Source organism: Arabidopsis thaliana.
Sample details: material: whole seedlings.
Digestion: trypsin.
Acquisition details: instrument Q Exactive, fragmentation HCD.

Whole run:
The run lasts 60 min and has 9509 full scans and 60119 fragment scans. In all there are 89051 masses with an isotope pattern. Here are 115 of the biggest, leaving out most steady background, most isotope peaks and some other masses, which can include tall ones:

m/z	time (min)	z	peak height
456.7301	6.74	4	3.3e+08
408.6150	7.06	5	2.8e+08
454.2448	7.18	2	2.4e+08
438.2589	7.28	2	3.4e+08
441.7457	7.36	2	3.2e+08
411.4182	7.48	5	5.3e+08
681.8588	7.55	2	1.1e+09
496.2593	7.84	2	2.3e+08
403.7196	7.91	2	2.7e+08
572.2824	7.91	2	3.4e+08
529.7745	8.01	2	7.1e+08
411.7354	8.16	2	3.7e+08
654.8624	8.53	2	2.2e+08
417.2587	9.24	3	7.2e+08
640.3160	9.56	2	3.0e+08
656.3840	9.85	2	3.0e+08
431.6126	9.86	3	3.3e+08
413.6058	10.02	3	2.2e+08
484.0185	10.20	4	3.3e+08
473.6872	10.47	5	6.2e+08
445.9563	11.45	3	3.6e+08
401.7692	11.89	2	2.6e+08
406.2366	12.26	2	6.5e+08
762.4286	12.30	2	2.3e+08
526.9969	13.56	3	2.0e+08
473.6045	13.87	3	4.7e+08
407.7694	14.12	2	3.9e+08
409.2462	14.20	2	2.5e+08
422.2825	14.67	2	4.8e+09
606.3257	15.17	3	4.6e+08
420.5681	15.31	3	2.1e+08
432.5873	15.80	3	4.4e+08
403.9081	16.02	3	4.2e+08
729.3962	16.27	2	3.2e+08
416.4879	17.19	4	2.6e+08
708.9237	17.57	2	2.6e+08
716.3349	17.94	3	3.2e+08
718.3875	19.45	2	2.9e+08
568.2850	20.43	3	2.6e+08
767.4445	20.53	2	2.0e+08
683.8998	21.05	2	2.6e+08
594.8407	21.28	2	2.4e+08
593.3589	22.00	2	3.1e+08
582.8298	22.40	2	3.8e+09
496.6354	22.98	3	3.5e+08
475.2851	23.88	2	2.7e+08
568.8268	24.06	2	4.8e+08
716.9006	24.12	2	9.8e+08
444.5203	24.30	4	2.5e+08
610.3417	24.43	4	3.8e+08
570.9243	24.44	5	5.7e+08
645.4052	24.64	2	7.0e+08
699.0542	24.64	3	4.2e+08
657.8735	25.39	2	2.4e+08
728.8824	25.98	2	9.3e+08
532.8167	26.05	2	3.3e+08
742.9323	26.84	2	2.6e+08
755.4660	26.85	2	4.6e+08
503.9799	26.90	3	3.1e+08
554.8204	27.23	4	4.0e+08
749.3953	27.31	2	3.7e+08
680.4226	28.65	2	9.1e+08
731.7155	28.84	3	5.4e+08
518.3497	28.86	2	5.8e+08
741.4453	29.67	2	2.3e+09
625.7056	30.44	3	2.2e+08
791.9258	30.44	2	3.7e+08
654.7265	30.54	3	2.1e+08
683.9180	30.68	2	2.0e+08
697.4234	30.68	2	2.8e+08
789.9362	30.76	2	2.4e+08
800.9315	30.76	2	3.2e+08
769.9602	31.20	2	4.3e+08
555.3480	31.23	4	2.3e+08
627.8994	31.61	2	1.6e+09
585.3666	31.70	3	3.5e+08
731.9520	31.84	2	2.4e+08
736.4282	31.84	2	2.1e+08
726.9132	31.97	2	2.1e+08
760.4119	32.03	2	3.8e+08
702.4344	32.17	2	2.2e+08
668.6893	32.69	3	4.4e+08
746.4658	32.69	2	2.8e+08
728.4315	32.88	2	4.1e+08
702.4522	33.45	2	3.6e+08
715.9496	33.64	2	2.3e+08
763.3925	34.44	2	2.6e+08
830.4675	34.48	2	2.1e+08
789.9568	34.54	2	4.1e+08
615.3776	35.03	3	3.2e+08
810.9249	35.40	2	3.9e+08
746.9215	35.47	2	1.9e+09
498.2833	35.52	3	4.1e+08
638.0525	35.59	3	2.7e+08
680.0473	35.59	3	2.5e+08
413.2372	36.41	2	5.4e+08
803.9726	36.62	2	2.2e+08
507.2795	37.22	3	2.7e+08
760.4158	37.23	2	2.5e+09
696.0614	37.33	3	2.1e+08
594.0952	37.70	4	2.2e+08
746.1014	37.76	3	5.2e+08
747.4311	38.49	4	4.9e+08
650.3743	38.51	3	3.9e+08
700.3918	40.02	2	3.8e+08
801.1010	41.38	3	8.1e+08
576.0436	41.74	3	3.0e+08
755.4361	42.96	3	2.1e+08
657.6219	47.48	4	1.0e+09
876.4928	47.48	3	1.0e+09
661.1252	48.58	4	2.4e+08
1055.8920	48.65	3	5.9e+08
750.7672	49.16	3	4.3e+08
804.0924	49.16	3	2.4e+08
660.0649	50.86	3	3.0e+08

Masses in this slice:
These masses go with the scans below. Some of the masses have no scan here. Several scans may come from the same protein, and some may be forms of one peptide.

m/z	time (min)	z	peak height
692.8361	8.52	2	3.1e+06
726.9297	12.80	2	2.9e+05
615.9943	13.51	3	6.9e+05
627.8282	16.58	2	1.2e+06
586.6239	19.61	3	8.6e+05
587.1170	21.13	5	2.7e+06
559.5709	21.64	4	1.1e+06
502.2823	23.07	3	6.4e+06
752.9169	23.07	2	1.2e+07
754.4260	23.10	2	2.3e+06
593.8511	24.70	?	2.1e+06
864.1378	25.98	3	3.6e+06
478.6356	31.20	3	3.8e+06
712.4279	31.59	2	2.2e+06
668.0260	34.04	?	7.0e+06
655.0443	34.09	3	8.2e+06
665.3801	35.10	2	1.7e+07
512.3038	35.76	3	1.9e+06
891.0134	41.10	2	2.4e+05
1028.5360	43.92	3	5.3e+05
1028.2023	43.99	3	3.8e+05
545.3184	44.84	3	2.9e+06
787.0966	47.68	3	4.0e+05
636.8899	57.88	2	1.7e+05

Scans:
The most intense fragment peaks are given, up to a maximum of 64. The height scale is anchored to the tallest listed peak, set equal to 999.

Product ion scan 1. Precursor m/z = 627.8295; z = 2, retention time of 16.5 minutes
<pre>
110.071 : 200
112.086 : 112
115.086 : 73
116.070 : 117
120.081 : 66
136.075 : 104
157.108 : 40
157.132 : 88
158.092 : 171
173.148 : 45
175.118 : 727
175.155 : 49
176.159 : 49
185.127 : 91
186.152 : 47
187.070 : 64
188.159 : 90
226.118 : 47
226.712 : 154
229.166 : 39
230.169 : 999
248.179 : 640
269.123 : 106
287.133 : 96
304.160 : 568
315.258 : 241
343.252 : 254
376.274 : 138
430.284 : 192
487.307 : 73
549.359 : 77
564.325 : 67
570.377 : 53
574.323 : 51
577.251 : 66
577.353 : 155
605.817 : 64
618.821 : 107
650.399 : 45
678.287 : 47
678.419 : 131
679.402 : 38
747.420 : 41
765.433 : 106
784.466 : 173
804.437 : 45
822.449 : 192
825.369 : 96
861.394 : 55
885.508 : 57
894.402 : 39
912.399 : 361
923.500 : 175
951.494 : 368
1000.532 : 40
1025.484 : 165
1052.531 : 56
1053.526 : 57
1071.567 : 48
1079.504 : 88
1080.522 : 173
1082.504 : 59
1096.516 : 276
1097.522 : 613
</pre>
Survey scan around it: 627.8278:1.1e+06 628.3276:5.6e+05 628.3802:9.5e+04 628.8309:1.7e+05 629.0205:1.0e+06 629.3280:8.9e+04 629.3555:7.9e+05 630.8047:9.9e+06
Assigned peaks:
ion	m/z
y1 +R	175.118
y2 +E	304.160
y5 +SGE	577.251
y7 +FT	825.369
y8 +S	912.399
b1 +[TMT6plex]-L	343.252
b2 +S	430.284
b3 +F	577.353
b5 +TS	765.433
b6 +G	822.449
b7 +E	951.494
b8 +E	1080.522
y1-H2O	157.108
y1-NH3	158.092
y2-NH3	287.133
y8-H2O	894.402
b5-H2O	747.420
b6-H2O	804.437
a1	315.258
a3	549.359
a7	923.500
a8	1052.531
parent-H2O^2	618.821
int(GE)	187.070
R-NH3 immonium	112.086
F immonium	120.081
cleaved tag	230.169
a8 isotope	1053.526
Assignment: [TMT6plex]-LSFTSGEER (prob. 0.99)
Source protein: Pyruvate dehydrogenase E1 component subunit alpha (AT9943_LOCUS7, A0A7G2DRX4)

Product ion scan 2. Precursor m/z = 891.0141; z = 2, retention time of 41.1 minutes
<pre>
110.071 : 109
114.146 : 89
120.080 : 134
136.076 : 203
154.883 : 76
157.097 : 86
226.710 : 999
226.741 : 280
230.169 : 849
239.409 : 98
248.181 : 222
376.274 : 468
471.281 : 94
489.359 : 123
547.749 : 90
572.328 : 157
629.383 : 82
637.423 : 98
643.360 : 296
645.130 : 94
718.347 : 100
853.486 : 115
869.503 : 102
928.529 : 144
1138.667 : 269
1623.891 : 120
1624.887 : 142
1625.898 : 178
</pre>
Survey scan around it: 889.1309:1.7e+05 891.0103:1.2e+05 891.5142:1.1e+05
Assigned peaks:
ion	m/z
y1 +K[TMT6plex]	376.274
y2 +L	489.359
y5 +YEF	928.529
y7 +PI	1138.667
b3 +[TMT6plex]-GPS	471.281
b4 +T	572.328
b5 +A	643.360
b7 +PI	853.486
F immonium	120.080
Y immonium	136.076
cleaved tag	230.169
Assignment: [TMT6plex]-GPSTAPIYEFLK[TMT6plex] (prob. 0.99)
Source protein: Phospholipid hydroperoxide glutathione peroxidase 1, chloroplastic (GPX1, P52032)

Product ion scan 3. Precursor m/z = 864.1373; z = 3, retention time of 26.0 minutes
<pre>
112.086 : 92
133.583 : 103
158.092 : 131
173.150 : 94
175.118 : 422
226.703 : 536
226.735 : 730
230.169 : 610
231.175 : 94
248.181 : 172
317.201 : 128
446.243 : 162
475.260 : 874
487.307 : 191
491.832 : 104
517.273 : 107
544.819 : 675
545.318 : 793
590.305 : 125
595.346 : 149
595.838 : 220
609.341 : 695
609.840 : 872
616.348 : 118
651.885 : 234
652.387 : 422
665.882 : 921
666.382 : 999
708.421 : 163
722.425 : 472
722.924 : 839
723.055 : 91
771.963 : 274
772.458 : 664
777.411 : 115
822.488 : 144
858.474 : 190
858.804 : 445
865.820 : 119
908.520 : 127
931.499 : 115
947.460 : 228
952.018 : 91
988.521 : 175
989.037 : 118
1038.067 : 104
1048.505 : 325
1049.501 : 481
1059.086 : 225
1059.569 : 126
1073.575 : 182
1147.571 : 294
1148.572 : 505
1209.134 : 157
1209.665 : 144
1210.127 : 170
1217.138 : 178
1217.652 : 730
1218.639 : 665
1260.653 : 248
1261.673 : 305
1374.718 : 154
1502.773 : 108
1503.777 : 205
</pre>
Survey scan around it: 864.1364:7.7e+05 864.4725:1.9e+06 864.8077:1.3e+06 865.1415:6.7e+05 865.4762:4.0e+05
Assigned peaks: -
Assignment: unknown

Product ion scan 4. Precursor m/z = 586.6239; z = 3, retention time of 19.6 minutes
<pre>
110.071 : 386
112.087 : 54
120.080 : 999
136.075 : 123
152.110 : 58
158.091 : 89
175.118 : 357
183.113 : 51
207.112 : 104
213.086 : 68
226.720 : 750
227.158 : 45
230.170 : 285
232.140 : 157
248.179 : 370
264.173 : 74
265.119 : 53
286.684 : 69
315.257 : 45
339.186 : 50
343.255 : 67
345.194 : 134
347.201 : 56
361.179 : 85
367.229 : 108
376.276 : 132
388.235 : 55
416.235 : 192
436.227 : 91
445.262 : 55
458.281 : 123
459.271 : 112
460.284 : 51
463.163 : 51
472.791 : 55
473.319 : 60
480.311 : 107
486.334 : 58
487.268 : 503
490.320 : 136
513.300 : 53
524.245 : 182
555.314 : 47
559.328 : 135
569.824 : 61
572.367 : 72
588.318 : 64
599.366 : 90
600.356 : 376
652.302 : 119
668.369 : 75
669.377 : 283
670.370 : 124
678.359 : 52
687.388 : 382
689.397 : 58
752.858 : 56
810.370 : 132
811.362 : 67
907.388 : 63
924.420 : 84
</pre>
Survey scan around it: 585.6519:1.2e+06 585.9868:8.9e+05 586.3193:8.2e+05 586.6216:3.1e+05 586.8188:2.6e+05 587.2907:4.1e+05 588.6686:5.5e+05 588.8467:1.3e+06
Assigned peaks:
ion	m/z
y1 +R	175.118
y2 +G	232.140
y3 +E	361.179
y4 +Y	524.245
y5 +Q	652.302
y7 +GT	810.370
y8 +N	924.420
b1 +[TMT6plex]-D	345.194
b2 +A	416.235
b3 +A	487.268
b4 +L	600.356
b5 +S	687.388
y1-NH3	158.091
y8-NH3	907.388
b5-H2O	669.377
a2	388.235
a3	459.271
R-NH3 immonium	112.087
F immonium	120.080
Y immonium	136.075
cleaved tag	230.170
b5-H2O isotope	670.370
y7 isotope	811.362
Assignment: [TMT6plex]-DAALSFNGTQYEGR (prob. 0.99)
Source protein: Pyruvate dehydrogenase E1 component subunit alpha (AT9943_LOCUS7, A0A7G2DRX4)

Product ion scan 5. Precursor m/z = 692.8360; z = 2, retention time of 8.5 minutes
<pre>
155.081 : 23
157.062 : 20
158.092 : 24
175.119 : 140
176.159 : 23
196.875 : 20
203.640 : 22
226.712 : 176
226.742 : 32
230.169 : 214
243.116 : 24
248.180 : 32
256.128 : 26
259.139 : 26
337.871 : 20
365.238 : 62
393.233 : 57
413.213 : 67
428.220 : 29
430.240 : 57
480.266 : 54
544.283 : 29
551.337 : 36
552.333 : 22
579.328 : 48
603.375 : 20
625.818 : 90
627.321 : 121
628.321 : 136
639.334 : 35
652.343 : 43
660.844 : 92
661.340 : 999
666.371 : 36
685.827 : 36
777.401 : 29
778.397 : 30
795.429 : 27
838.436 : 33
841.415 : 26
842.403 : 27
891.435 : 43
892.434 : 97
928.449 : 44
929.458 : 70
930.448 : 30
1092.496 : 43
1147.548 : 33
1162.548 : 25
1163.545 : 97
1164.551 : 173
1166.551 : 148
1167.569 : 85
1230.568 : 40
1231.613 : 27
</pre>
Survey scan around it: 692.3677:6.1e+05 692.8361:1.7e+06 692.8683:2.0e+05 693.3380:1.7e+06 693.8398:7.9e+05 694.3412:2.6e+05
Assigned peaks:
ion	m/z
y1 +R	175.119
y4 +PGT	430.240
y5 +N	544.283
b1 +[TMT6plex]-Y	393.233
b2 +S	480.266
b3 +V	579.328
y1-NH3	158.092
y2-NH3	259.139
y4-NH3	413.213
y6-CH4SO	627.321
y8-CH4SO	841.415
y9-CH4SO	928.449
b5-CH4SO	777.401
b6-CH4SO	891.435
b8-NH3	1092.496
a1	365.238
a3	551.337
parent-CH4SO^2	660.844
cleaved tag	230.169
a3 isotope	552.333
Assignment: [TMT6plex]-YSVDM[Oxidation]NPGTR (prob. 0.99)
Source protein: Pyruvate dehydrogenase E1 component subunit alpha (AT9943_LOCUS7, A0A7G2DRX4)

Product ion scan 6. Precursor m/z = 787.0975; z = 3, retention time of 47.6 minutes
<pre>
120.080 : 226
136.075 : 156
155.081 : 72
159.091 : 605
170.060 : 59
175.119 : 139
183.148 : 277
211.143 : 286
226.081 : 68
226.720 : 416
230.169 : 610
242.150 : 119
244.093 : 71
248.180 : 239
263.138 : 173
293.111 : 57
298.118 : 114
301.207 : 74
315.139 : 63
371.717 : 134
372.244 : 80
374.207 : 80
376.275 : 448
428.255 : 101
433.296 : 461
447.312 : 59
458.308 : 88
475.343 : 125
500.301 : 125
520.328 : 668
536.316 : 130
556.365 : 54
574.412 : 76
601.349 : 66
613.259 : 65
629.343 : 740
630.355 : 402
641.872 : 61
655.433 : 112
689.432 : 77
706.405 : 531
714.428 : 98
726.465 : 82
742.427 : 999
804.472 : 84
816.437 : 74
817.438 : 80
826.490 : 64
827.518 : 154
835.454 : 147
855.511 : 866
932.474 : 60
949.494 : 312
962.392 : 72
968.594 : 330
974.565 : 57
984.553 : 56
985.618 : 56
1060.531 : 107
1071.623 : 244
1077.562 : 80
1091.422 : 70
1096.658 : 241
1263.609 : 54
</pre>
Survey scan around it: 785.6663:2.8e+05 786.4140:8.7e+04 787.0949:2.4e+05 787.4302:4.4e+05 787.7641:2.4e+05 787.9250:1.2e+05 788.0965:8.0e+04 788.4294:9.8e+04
Assigned peaks:
ion	m/z
y1 +K[TMT6plex]	376.275
y2 +G	433.296
y3 +S	520.328
y4 +W	706.405
y5 +E	835.454
y6 +N	949.494
b1 +[TMT6plex]-A	301.207
b2 +A	372.244
b3 +Q	500.301
b4 +E	629.343
b5 +L	742.427
b6 +I	855.511
b7 +L	968.594
b8 +Q	1096.658
y5-H2O	817.438
y7-NH3	1060.531
a4	601.349
a5	714.428
a6	827.518
int(NE-H2O)	226.081
int(LQ)	242.150
int(NE)	244.093
int(QW)	315.139
W immonium	159.091
cleaved tag	230.169
b4 isotope	630.355
Assignment: [TMT6plex]-AAQELILQWQNEWSGK[TMT6plex] (prob. 0.99)
Source protein: Dehydrogenase/reductase SDR family member FEY (FEY, F4JJR8)

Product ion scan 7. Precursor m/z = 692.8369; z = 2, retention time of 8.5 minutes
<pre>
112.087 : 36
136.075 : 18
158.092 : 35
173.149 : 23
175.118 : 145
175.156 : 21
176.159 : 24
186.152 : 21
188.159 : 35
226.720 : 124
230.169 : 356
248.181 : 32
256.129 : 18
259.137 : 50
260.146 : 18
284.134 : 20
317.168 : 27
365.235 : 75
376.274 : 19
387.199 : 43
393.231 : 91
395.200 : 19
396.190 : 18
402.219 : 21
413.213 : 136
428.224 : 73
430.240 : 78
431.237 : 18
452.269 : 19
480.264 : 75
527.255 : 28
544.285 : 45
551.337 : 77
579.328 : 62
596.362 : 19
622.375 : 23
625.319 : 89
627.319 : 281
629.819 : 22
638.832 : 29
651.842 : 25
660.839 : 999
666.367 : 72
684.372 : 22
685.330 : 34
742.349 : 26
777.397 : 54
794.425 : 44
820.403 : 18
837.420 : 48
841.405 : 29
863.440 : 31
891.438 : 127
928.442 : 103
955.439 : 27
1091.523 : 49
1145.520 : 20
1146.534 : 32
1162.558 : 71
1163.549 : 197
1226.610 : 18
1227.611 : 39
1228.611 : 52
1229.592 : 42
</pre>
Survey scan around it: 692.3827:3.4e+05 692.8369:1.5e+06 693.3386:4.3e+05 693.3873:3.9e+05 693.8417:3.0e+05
Same precursor as scan 5 and at about the same time. Recurring here: scan 5's b1, b2, b3, y1, y4 and y5.
Assigned peaks:
ion	m/z
y1 +R	175.118
y4 +PGT	430.240
y5 +N	544.285
b1 +[TMT6plex]-Y	393.231
b2 +S	480.264
b3 +V	579.328
b5 +DM[Oxidation]	841.405
b6 +N	955.439
y1-NH3	158.092
y2-NH3	259.137
y4-NH3	413.213
y5-NH3	527.255
y6-CH4SO	627.319
y7-CH4SO	742.349
y9-CH4SO	928.442
b5-CH4SO	777.397
b6-CH4SO	891.438
b8-H2O	1091.523
a1	365.235
a2	452.269
a3	551.337
parent-CH4SO^2	660.839
int(PGT)	256.129
R-NH3 immonium	112.087
Y immonium	136.075
cleaved tag	230.169
y4 isotope	431.237
Assignment: [TMT6plex]-YSVDM[Oxidation]NPGTR (prob. 0.99)
Source protein: Pyruvate dehydrogenase E1 component subunit alpha (AT9943_LOCUS7, A0A7G2DRX4)

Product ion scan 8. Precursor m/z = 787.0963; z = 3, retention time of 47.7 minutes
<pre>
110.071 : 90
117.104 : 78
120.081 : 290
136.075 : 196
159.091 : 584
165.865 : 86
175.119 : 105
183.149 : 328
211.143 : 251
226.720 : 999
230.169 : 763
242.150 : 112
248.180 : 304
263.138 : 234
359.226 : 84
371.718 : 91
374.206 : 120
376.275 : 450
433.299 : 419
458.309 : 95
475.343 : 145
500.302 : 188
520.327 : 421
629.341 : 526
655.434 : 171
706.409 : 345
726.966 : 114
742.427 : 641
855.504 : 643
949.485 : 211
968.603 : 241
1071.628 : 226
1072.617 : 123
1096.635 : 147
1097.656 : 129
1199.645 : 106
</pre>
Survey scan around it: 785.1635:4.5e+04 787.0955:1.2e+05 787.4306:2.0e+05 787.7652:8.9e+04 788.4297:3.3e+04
Same precursor as scan 6 and at about the same time. Recurring here: that scan's b6, b7, b8, y1, y2, y3, y4 and y6.
Assigned peaks:
ion	m/z
y1 +K[TMT6plex]	376.275
y2 +G	433.299
y3 +S	520.327
y4 +W	706.409
y6 +NE	949.485
b3 +[TMT6plex]-AAQ	500.302
b4 +E	629.341
b5 +L	742.427
b6 +I	855.504
b7 +L	968.603
b8 +Q	1096.635
int(LQ)	242.150
W immonium	159.091
cleaved tag	230.169
b8 isotope	1097.656
Assignment: [TMT6plex]-AAQELILQWQNEWSGK[TMT6plex] (prob. 0.99)
Source protein: Dehydrogenase/reductase SDR family member FEY (FEY, F4JJR8)

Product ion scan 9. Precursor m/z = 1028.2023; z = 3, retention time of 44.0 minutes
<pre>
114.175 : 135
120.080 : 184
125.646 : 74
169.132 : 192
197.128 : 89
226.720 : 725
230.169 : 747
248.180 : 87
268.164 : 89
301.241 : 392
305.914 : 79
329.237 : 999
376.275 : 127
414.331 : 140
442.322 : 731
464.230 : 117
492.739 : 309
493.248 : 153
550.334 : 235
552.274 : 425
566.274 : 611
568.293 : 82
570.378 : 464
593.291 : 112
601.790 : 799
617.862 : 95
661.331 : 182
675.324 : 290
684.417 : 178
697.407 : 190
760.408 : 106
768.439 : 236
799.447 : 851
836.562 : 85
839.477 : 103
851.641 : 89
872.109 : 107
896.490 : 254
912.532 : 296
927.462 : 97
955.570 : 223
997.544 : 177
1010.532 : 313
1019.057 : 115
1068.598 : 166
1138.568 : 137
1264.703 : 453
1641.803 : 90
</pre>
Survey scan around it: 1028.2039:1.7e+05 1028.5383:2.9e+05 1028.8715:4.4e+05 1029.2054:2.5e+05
Assigned peaks:
ion	m/z
y1 +K[TMT6plex]	376.275
y3 +SS	550.334
y4 +F	697.407
y5 +A	768.439
y6 +A	839.477
y7 +G	896.490
y8 +T	997.544
y9 +A	1068.598
y11 +PV	1264.703
b6	927.462
b6^2	464.230
b7^2 +G	492.739
b8^2 +F	566.274
b9^2 +A	601.790
b10^2 +F	675.324
b3-NH3	593.291
b9-CH4SO	1138.568
b14-CH4SO	1641.803
int(GIP)	268.164
F immonium	120.080
cleaved tag	230.169
b7^2 isotope	493.248
Assignment: [TMT6plex]-EHNM[Oxidation]LGGFAFIGEGIPVATGAAFSSK[TMT6plex] (prob. 0.99)
Source protein: Pyruvate dehydrogenase E1 component subunit alpha (AT9943_LOCUS7, A0A7G2DRX4)

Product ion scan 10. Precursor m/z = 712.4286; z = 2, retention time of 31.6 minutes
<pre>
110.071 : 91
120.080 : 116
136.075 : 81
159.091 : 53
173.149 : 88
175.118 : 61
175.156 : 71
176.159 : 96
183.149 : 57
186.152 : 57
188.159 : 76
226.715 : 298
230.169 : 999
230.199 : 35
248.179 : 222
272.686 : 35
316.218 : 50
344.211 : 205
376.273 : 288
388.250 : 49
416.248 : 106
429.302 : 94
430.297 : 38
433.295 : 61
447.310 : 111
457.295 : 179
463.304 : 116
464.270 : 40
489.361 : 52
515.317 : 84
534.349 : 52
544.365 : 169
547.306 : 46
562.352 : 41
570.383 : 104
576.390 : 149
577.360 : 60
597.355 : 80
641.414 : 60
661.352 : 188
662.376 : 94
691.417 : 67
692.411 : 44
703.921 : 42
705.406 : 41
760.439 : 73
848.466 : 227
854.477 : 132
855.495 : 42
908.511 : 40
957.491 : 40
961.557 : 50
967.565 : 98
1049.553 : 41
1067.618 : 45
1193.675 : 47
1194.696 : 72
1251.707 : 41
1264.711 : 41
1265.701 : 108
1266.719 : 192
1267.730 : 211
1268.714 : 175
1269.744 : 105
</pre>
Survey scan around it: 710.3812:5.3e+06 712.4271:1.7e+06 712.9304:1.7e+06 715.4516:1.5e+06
Assigned peaks:
ion	m/z
y1 +K[TMT6plex]	376.273
y2 +S	463.304
y3 +I	576.390
y4 +N[Deamidated]	691.417
y5 +Y	854.477
y6 +L	967.565
b1 +[TMT6plex]-N	344.211
b2 +I	457.295
b3 +L	570.383
b5 +YN[Deamidated]	848.466
b6 +I	961.557
a1	316.218
a2	429.302
parent-NH3^2	703.921
Y immonium	136.075
cleaved tag	230.169
y4 isotope	692.411
Assignment: [TMT6plex]-NILYN[Deamidated]ISK[TMT6plex] (prob. 0.99)
Source protein: ATP synthase protein YMF19 (YMF19, P93303)

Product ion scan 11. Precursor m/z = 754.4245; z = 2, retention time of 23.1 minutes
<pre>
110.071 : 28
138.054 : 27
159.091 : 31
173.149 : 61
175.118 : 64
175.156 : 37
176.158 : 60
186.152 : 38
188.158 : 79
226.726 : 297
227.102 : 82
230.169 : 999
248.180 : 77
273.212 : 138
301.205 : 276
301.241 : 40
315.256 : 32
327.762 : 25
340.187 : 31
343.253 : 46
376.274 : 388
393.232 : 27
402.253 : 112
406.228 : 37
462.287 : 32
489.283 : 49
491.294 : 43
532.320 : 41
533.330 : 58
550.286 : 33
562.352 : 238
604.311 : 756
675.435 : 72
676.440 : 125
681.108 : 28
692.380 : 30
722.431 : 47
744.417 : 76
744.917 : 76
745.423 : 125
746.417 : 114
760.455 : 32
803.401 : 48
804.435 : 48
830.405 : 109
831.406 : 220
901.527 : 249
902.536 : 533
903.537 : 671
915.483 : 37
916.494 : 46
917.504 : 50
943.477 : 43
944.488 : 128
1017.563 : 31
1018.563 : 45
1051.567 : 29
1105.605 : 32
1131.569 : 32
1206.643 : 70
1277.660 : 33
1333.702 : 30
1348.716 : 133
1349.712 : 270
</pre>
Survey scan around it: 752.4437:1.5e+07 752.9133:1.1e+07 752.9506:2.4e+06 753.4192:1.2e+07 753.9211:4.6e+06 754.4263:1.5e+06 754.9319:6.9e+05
Assigned peaks:
ion	m/z
y1 +K[TMT6plex]	376.274
y2 +W	562.352
y3 +I	675.435
y5 +PE	901.527
b1 +[TMT6plex]-A	301.205
b2 +T	402.253
b3 +S	489.283
b4 +D	604.311
b6 +PE	830.405
a1	273.212
int(PEI)	340.187
W immonium	159.091
cleaved tag	230.169
y3 isotope	676.440
b6 isotope	831.406
y5 isotope	902.536
y5 2nd isotope	903.537
Assignment: [TMT6plex]-ATSDPEIWK[TMT6plex] as its M+3 isotope (prob. 0.99)
Source protein: Pyruvate dehydrogenase E1 component subunit alpha (AT9943_LOCUS7, A0A7G2DRX4)

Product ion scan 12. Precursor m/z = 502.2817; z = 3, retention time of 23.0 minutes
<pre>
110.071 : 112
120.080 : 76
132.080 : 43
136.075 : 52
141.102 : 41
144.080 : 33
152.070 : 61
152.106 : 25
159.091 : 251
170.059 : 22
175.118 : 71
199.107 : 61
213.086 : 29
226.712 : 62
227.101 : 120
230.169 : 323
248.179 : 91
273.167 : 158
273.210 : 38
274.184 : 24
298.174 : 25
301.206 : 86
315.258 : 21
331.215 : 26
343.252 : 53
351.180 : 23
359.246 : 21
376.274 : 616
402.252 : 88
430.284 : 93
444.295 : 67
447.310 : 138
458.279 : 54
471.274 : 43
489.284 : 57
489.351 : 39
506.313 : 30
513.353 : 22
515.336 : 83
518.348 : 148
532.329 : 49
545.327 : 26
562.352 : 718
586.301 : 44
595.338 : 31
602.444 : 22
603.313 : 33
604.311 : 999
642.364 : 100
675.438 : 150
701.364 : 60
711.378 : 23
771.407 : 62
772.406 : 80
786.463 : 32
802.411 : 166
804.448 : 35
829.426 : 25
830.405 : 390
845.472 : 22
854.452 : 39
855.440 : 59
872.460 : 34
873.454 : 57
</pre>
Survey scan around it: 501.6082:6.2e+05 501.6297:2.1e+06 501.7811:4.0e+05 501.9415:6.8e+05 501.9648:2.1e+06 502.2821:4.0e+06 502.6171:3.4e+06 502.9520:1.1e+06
Assigned peaks:
ion	m/z
y1 +K[TMT6plex]	376.274
y2 +W	562.352
y3 +I	675.438
b1 +[TMT6plex]-A	301.206
b2 +T	402.252
b3 +S	489.284
b4 +D	604.311
b5 +P	701.364
b6 +E	830.405
y1-NH3	359.246
y2-NH3	545.327
y2-NH3^2	273.167
y4-H2O	786.463
b3-H2O	471.274
b4-H2O	586.301
a1	273.210
a6	802.411
int(PE-CO)	199.107
int(DP)	213.086
int(PE)	227.101
W immonium	159.091
cleaved tag	230.169
Assignment: [TMT6plex]-ATSDPEIWK[TMT6plex] (prob. 0.99)
Source protein: Pyruvate dehydrogenase E1 component subunit alpha (AT9943_LOCUS7, A0A7G2DRX4)

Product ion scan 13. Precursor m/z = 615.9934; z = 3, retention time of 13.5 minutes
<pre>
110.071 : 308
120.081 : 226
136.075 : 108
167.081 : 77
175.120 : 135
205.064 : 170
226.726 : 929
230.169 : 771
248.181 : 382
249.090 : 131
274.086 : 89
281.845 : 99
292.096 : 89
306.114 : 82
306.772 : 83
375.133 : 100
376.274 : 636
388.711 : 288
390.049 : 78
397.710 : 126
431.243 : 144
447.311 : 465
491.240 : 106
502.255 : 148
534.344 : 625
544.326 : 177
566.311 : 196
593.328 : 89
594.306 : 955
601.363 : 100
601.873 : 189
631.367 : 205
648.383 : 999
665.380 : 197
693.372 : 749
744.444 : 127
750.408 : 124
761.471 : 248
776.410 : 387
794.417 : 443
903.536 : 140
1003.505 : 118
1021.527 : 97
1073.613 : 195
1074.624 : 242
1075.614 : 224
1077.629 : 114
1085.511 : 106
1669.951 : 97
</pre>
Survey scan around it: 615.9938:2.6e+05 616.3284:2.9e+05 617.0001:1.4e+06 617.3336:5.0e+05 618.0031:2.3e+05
Assigned peaks:
ion	m/z
y1 +K[TMT6plex]	376.274
y2 +A	447.311
y3 +S	534.344
y4 +N	648.383
y5 +I	761.471
b3 +[TMT6plex]-GSG	431.243
b4 +Y	594.306
b5 +V	693.372
b6 +T	794.417
b9 +M[Oxidation]GS	1085.511
y4-NH3	631.367
y5-NH3	744.444
b6-H2O	776.410
a4	566.311
a5	665.380
int(M[Oxidation]G)	205.064
int(TM[Oxidation])	249.090
int(M[Oxidation]GS-H2O)	274.086
int(M[Oxidation]GS)	292.096
int(TM[Oxidation]G)	306.114
Y immonium	136.075
cleaved tag	230.169
Assignment: [TMT6plex]-GSGYVTM[Oxidation]GSINSAK[TMT6plex] (prob. 0.99)
Source protein: Pyruvate dehydrogenase E1 component subunit alpha (AT9943_LOCUS7, A0A7G2DRX4)

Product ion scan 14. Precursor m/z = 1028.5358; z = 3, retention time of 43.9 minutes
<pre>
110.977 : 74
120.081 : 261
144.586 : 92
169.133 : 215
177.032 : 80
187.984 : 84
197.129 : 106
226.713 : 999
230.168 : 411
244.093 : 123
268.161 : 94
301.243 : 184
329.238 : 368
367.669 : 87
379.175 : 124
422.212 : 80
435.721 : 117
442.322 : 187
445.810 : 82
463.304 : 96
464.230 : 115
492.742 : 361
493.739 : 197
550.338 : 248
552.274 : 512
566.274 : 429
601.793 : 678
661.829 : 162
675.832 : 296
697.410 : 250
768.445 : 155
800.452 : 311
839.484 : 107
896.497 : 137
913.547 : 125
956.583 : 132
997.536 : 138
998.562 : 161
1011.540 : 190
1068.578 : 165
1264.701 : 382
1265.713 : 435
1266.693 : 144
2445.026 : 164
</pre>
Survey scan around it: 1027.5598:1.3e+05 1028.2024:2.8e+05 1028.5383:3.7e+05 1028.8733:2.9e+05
Assigned peaks:
ion	m/z
y2 +SK[TMT6plex]	463.304
y3 +S	550.338
y4 +F	697.410
y5 +A	768.445
y6 +A	839.484
y7 +G	896.497
y8 +T	997.536
y9 +A	1068.578
y11 +PV	1264.701
b4^2	379.175
b5^2 +L	435.721
b6^2 +G	464.230
b7^2 +G	492.742
b8^2 +F	566.274
b9^2 +A	601.793
int(GEG)	244.093
int(GIP)	268.161
F immonium	120.081
cleaved tag	230.168
y11 isotope	1265.713
Assignment: [TMT6plex]-EHNM[Oxidation]LGGFAFIGEGIPVATGAAFSSK[TMT6plex] as its M+1 isotope (prob. 0.99)
Source protein: Pyruvate dehydrogenase E1 component subunit alpha (AT9943_LOCUS7, A0A7G2DRX4)

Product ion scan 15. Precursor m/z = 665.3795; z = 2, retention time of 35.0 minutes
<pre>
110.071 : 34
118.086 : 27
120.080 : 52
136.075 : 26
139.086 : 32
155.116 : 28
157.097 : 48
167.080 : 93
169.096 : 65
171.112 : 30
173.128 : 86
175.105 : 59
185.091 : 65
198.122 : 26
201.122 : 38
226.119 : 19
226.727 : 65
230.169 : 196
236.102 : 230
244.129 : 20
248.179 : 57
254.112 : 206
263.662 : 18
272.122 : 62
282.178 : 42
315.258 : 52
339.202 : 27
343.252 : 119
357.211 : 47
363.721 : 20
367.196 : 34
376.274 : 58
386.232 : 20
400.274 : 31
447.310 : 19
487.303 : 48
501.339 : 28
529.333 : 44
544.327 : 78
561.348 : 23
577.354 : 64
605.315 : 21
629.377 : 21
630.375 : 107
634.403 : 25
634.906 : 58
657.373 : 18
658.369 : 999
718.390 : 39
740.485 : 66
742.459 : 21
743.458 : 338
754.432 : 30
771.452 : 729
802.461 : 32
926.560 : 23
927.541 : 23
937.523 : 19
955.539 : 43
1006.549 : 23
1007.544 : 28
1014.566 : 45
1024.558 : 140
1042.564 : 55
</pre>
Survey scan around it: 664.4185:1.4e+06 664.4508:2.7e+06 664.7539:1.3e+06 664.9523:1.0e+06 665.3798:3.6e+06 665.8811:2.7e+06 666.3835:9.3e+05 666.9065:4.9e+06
Assigned peaks:
ion	m/z
y1 +V	118.086
y2 +G	175.105
b1 +[TMT6plex]-L	343.252
b2 +G	400.274
b3 +S	487.303
b4 +G	544.327
b5 +N	658.369
b6 +L	771.452
b8 +PS	955.539
b9 +S	1042.564
y2-H2O	157.097
y4-H2O	357.211
b6-NH3	754.432
b8-H2O	937.523
b9-H2O	1024.558
a1	315.258
a5	630.375
a6	743.458
a8	927.541
a9	1014.566
int(PS-H2O)	167.080
int(IG)	171.112
int(SI-CO)	173.128
int(PS)	185.091
int(SI)	201.122
int(PSS-H2O)	254.112
int(PSS)	272.122
cleaved tag	230.169
Assignment: [TMT6plex]-LGSGNLPSSIGV (prob. 0.99)
Source protein: Phospho-2-dehydro-3-deoxyheptonate aldolase 2, chloroplastic (DHS2, Q00218)

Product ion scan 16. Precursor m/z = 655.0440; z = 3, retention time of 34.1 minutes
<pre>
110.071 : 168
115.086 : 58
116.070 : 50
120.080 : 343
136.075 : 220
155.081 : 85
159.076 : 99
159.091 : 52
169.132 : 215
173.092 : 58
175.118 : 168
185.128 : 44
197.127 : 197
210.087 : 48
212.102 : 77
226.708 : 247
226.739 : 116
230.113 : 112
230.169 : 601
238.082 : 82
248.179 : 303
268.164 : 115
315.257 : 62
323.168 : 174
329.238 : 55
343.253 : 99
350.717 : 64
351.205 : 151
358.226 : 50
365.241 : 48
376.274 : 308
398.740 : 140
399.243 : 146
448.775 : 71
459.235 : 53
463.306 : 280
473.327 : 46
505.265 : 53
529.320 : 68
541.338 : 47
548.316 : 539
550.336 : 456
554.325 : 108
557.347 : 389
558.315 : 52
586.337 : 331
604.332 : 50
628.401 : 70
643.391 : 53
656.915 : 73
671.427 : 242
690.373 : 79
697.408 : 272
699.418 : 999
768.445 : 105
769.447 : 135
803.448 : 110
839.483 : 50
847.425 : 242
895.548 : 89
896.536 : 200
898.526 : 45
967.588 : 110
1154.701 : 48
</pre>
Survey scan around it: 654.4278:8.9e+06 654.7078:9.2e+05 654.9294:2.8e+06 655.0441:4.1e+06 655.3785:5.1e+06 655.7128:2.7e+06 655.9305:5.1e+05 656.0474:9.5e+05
Relative to scan 9, this peptide measures about 1119.47 Da lighter. Shared peaks include that scan's y1, y3, y4, y5 and y6.
Assigned peaks:
ion	m/z
y1 +K[TMT6plex]	376.274
y2 +S	463.306
y3 +S	550.336
y4 +F	697.408
y5 +A	768.445
y6 +A	839.483
b1 +[TMT6plex]-I	343.253
b3 +GE	529.320
b4 +G	586.337
b5 +I	699.418
b7 +PV	895.548
a1	315.257
a5	671.427
int(ATG-H2O)	212.102
int(ATG)	230.113
int(GIP)	268.164
F immonium	120.080
cleaved tag	230.169
Assignment: [TMT6plex]-IGEGIPVATGAAFSSK[TMT6plex] (prob. 0.99)
Source protein: Pyruvate dehydrogenase E1 component subunit alpha (AT9943_LOCUS7, A0A7G2DRX4)

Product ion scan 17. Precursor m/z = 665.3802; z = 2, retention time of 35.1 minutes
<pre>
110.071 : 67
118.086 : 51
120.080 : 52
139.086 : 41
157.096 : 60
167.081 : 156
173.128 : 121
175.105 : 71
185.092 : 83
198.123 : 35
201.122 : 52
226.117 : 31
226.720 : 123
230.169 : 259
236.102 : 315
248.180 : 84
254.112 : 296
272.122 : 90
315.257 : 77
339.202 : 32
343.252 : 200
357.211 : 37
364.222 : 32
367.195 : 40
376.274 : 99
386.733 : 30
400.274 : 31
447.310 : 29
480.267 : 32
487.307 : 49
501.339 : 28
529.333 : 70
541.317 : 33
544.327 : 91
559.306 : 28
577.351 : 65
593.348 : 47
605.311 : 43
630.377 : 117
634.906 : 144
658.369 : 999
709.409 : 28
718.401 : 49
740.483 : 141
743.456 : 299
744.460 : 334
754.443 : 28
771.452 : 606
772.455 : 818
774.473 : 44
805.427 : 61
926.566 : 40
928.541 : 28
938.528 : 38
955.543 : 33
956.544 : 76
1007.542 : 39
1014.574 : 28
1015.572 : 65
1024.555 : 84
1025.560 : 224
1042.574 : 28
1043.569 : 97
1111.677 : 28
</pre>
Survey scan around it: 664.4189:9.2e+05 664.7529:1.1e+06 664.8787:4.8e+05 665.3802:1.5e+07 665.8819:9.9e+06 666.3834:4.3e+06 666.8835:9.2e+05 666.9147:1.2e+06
The same precursor as scan 15 and at about the same time. The peaks in common include that scan's b3, b4, b5, b6, b8, b9, y1 and y2.
Assigned peaks:
ion	m/z
y1 +V	118.086
y2 +G	175.105
y6	559.306
b1 +[TMT6plex]-L	343.252
b2 +G	400.274
b3 +S	487.307
b4 +G	544.327
b5 +N	658.369
b6 +L	771.452
b8 +PS	955.543
b9 +S	1042.574
y2-H2O	157.096
y4-H2O	357.211
b9-H2O	1024.555
a1	315.257
a5	630.377
a6	743.456
a9	1014.574
int(PSS-H2O)	254.112
int(PSS)	272.122
cleaved tag	230.169
Assignment: [TMT6plex]-LGSGNLPSSIGV (prob. 0.99)
Source protein: Phospho-2-dehydro-3-deoxyheptonate aldolase 2, chloroplastic (DHS2, Q00218)

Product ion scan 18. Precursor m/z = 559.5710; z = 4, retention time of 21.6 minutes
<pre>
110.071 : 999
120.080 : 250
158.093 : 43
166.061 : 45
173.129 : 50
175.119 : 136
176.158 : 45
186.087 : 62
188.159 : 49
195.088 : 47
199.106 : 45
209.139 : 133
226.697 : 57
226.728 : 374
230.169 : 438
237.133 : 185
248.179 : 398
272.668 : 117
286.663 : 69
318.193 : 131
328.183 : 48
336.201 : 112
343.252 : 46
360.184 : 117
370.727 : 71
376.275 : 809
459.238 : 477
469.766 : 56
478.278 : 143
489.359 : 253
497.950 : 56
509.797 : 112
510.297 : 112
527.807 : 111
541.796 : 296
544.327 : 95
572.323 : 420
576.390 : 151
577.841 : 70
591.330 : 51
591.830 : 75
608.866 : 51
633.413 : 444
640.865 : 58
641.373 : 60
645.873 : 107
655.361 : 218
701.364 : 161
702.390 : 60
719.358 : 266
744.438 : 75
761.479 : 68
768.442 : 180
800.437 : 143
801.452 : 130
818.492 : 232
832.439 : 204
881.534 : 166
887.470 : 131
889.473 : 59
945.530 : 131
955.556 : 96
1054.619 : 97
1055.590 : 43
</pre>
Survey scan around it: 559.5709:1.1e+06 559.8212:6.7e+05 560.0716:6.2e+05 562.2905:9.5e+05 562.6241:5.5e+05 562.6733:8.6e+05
Assigned peaks:
ion	m/z
y1 +K[TMT6plex]	376.275
y2 +I	489.359
y3 +S	576.390
y4 +G	633.413
y6 +GQ	818.492
y7 +H	955.556
y7^2	478.278
y8 +V	1054.619
y10^2 +HV	645.873
b2 +[TMT6plex]-ND	459.238
b3 +I	572.323
b4 +M[Oxidation]	719.358
b5 +L	832.439
b6 +I	945.530
b7^2 +H	541.796
b8^2 +V	591.330
b9^2 +V	640.865
y5-NH3	744.438
y7-NH3^2	469.766
b4-CH4SO	655.361
b5-CH4SO	768.442
b6-CH4SO	881.534
a3	544.327
int(GQ-CO)	158.093
int(GQ)	186.087
int(HG)	195.088
int(HV-CO)	209.139
int(HV)	237.133
int(HVV)	336.201
H immonium	110.071
cleaved tag	230.169
b8^2 isotope	591.830
b9^2 isotope	641.373
Assignment: [TMT6plex]-NDIM[Oxidation]LIHVVHGQGSIK[TMT6plex] (prob. 0.99)
Source protein: ATP synthase protein YMF19 (YMF19, P93303)

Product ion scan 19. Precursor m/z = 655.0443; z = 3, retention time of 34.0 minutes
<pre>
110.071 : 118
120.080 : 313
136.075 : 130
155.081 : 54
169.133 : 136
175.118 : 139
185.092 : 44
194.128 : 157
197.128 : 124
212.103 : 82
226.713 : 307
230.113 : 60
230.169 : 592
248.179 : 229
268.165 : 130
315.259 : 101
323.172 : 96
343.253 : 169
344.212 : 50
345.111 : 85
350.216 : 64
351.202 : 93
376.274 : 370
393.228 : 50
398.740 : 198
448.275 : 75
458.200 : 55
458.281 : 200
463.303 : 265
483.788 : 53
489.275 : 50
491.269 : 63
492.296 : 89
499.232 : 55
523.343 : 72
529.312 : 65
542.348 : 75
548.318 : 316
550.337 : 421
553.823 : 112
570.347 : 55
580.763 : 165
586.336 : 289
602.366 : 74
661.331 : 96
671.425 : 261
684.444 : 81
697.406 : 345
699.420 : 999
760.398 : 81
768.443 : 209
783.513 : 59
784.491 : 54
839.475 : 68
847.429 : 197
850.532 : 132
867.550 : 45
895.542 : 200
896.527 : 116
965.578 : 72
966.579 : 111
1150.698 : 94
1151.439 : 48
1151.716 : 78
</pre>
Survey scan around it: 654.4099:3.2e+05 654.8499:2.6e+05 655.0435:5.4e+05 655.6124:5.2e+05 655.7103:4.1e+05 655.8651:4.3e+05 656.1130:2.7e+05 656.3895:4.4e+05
Same precursor as scan 16 and at about the same time. Shared peaks include that scan's b5, b7, y1, y2, y3, y4, y5 and y6.
Assigned peaks:
ion	m/z
y1 +K[TMT6plex]	376.274
y2 +S	463.303
y3 +S	550.337
y4 +F	697.406
y5 +A	768.443
y6 +A	839.475
b1 +[TMT6plex]-I	343.253
b3 +GE	529.312
b4 +G	586.336
b5 +I	699.420
b7 +PV	895.542
b8 +A	966.579
a1	315.259
a5	671.425
a7	867.550
int(PV-CO)	169.133
int(PV)	197.128
int(ATG-H2O)	212.103
int(ATG)	230.113
int(GIP)	268.165
F immonium	120.080
cleaved tag	230.169
Assignment: [TMT6plex]-IGEGIPVATGAAFSSK[TMT6plex] (prob. 0.99)
Source protein: Pyruvate dehydrogenase E1 component subunit alpha (AT9943_LOCUS7, A0A7G2DRX4)

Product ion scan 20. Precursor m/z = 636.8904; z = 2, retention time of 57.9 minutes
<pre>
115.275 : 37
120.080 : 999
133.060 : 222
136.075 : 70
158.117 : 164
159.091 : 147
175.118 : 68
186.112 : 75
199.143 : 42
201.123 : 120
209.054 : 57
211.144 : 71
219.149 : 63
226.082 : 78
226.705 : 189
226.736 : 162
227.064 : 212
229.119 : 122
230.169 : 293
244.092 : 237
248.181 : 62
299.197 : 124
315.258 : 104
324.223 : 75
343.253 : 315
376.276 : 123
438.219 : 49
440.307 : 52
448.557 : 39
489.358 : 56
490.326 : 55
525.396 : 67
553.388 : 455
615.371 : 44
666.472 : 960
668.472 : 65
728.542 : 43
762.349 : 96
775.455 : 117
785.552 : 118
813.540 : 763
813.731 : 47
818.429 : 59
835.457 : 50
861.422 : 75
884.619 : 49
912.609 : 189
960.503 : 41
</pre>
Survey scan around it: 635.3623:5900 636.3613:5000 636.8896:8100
Assigned peaks:
ion	m/z
y1 +N	133.060
b1 +[TMT6plex]-L	343.253
b2 +P	440.307
b3 +I	553.388
b4 +I	666.472
b5 +F	813.540
b6 +V	912.609
y2-H2O	244.092
a1	315.258
a3	525.396
a5	785.552
a6	884.619
int(VV)	199.143
int(VE-CO)	201.123
int(PI)	211.144
int(VE)	229.119
int(PII)	324.223
F immonium	120.080
cleaved tag	230.169
Assignment: [TMT6plex]-LPIIFVVEN (prob. 0.99)
Source protein: Pyruvate dehydrogenase E1 component subunit alpha (AT9943_LOCUS7, A0A7G2DRX4)

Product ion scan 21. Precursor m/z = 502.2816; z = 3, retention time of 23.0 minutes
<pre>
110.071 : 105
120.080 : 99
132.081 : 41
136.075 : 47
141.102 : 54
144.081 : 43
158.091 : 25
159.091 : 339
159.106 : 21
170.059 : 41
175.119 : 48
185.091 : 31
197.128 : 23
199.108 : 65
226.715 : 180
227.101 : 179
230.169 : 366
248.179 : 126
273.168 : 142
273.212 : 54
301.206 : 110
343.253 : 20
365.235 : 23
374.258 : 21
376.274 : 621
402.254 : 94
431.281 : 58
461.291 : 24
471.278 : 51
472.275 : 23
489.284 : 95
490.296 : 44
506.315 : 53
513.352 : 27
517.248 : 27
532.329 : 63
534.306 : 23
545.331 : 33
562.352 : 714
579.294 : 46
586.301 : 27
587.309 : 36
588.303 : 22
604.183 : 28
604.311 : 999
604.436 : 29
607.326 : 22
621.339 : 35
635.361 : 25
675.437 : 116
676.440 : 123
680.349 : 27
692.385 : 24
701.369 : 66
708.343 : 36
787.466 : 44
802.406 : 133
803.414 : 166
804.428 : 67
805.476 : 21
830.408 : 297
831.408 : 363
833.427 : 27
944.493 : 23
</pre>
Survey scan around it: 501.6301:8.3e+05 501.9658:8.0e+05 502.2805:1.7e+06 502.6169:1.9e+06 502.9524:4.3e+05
The same precursor as scan 12 and at about the same time. Shared peaks include scan 12's b2, b3, b4, b5, b6, y1, y2 and y3.
Assigned peaks:
ion	m/z
y1 +K[TMT6plex]	376.274
y2 +W	562.352
y3 +I	675.437
b1 +[TMT6plex]-A	301.206
b2 +T	402.254
b3 +S	489.284
b4 +D	604.311
b5 +P	701.369
b6 +E	830.408
y2-NH3	545.331
y2-NH3^2	273.168
b3-H2O	471.278
b4-H2O	586.301
a1	273.212
a2	374.258
a3	461.291
a6	802.406
int(PE-CO)	199.108
int(PE)	227.101
W immonium	159.091
cleaved tag	230.169
b3-H2O isotope	472.275
b3 isotope	490.296
Assignment: [TMT6plex]-ATSDPEIWK[TMT6plex] (prob. 0.99)
Source protein: Pyruvate dehydrogenase E1 component subunit alpha (AT9943_LOCUS7, A0A7G2DRX4)

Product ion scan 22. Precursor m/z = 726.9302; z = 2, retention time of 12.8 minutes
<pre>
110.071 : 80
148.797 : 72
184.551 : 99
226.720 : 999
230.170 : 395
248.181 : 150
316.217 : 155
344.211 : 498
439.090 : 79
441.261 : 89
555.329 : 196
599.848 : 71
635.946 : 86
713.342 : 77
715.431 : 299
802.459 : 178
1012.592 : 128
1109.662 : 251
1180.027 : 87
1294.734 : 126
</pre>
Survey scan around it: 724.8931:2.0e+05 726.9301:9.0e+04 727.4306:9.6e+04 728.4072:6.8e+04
Assigned peaks:
ion	m/z
y5	715.431
y6 +S	802.459
y8 +PL	1012.592
y9 +P	1109.662
y9^2	555.329
b1 +[TMT6plex]-N	344.211
b2 +P	441.261
a1	316.217
cleaved tag	230.170
Assignment: [TMT6plex]-NPPLSPQGGK[TMT6plex] (prob. 0.90)
Source protein: Brefeldin A-inhibited guanine nucleotide-exchange protein 3 (BIG3, Q9LPC5)

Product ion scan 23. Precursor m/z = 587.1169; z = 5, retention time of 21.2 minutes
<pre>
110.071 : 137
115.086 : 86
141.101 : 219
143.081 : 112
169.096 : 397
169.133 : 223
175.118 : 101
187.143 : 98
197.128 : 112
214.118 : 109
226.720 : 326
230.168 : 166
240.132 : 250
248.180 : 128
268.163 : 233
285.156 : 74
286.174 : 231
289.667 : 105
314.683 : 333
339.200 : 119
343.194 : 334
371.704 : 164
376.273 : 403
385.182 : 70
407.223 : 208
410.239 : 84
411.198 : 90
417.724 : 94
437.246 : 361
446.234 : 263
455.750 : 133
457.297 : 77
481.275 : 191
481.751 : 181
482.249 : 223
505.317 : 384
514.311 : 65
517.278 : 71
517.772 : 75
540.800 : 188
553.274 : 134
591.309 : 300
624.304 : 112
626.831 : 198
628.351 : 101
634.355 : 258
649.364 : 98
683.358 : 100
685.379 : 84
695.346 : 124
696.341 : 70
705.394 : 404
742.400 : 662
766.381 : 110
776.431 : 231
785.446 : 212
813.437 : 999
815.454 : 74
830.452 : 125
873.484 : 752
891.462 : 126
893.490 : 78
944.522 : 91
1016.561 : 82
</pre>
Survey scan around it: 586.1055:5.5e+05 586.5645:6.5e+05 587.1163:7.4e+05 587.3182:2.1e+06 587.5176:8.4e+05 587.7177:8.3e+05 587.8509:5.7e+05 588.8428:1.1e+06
Assigned peaks:
ion	m/z
y1 +K[TMT6plex]	376.273
y2 +E	505.317
y3 +E	634.355
y4 +A	705.394
y5 +A	776.431
y6 +P	873.484
y6^2	437.246
y7 +A	944.522
b3 +[TMT6plex]-VGA	457.297
b4 +G	514.311
b7 +GGG	685.379
b8 +G	742.400
b9 +A	813.437
a9	785.446
int(AAA)	214.118
int(AAP)	240.132
int(APV)	268.163
int(AAAA)	285.156
int(APVA)	339.200
int(PVAAA)	410.239
int(PAAGGG)	411.198
int(PVAAAA)	481.275
cleaved tag	230.168
Assignment: [TMT6plex]-VGAGGGGGAPVAAAAPAAGGGAAAAAPAAEEK[TMT6plex] (prob. 0.90)
Source protein: Pyruvate dehydrogenase E1 component subunit alpha (AT9943_LOCUS7, A0A7G2DRX4)

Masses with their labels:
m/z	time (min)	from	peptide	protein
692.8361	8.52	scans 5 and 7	[TMT6plex]-YSVDM[Oxidation]NPGTR	Pyruvate dehydrogenase E1 component subunit alpha (A0A7G2DRX4)
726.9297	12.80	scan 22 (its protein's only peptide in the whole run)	[TMT6plex]-NPPLSPQGGK[TMT6plex]	BIG3 (rests on one peptide)
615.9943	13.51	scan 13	[TMT6plex]-GSGYVTM[Oxidation]GSINSAK[TMT6plex]	Pyruvate dehydrogenase E1 component subunit alpha (A0A7G2DRX4)
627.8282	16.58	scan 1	[TMT6plex]-LSFTSGEER	Pyruvate dehydrogenase E1 component subunit alpha (A0A7G2DRX4)
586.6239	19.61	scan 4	[TMT6plex]-DAALSFNGTQYEGR	Pyruvate dehydrogenase E1 component subunit alpha (A0A7G2DRX4)
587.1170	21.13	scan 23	[TMT6plex]-VGAGGGGGAPVAAAAPAAGGGAAAAAPAAEEK[TMT6plex]	Pyruvate dehydrogenase E1 component subunit alpha (A0A7G2DRX4)
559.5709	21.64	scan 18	[TMT6plex]-NDIM[Oxidation]LIHVVHGQGSIK[TMT6plex]	YMF19
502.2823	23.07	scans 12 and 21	[TMT6plex]-ATSDPEIWK[TMT6plex]	Pyruvate dehydrogenase E1 component subunit alpha (A0A7G2DRX4)
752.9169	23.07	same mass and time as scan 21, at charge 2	[TMT6plex]-ATSDPEIWK[TMT6plex]	Pyruvate dehydrogenase E1 component subunit alpha (A0A7G2DRX4)
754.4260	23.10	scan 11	[TMT6plex]-ATSDPEIWK[TMT6plex] as its M+3 isotope	Pyruvate dehydrogenase E1 component subunit alpha (A0A7G2DRX4)
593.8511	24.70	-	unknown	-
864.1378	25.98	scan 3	unknown	-
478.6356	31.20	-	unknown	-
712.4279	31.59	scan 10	[TMT6plex]-NILYN[Deamidated]ISK[TMT6plex]	YMF19
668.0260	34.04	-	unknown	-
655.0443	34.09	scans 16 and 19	[TMT6plex]-IGEGIPVATGAAFSSK[TMT6plex]	Pyruvate dehydrogenase E1 component subunit alpha (A0A7G2DRX4)
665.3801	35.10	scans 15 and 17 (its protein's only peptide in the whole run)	[TMT6plex]-LGSGNLPSSIGV	DHS2 (rests on one peptide)
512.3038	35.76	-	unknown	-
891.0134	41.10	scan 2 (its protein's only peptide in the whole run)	[TMT6plex]-GPSTAPIYEFLK[TMT6plex]	GPX1 (rests on one peptide)
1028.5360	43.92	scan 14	[TMT6plex]-EHNM[Oxidation]LGGFAFIGEGIPVATGAAFSSK[TMT6plex] as its M+1 isotope	Pyruvate dehydrogenase E1 component subunit alpha (A0A7G2DRX4)
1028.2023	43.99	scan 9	[TMT6plex]-EHNM[Oxidation]LGGFAFIGEGIPVATGAAFSSK[TMT6plex]	Pyruvate dehydrogenase E1 component subunit alpha (A0A7G2DRX4)
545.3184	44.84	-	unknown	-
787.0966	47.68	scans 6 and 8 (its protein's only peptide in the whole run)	[TMT6plex]-AAQELILQWQNEWSGK[TMT6plex]	FEY (rests on one peptide)
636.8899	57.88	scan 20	[TMT6plex]-LPIIFVVEN	Pyruvate dehydrogenase E1 component subunit alpha (A0A7G2DRX4)

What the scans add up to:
- Scans 1, 4, 5, 7, 9, 11, 12, 13, 14, 16, 19, 20, 21 and 23: 9 peptides of Pyruvate dehydrogenase E1 component subunit alpha (AT9943_LOCUS7, A0A7G2DRX4). These scans cover residues 63-94, 292-317, 357-365, 377-385, 692-705, 725-734 and 800-822 of its 835 residues.
- Scans 10 and 18: 2 peptides of ATP synthase protein YMF19 (YMF19, P93303). These scans cover residues 119-126 and 143-158 of its 158 residues.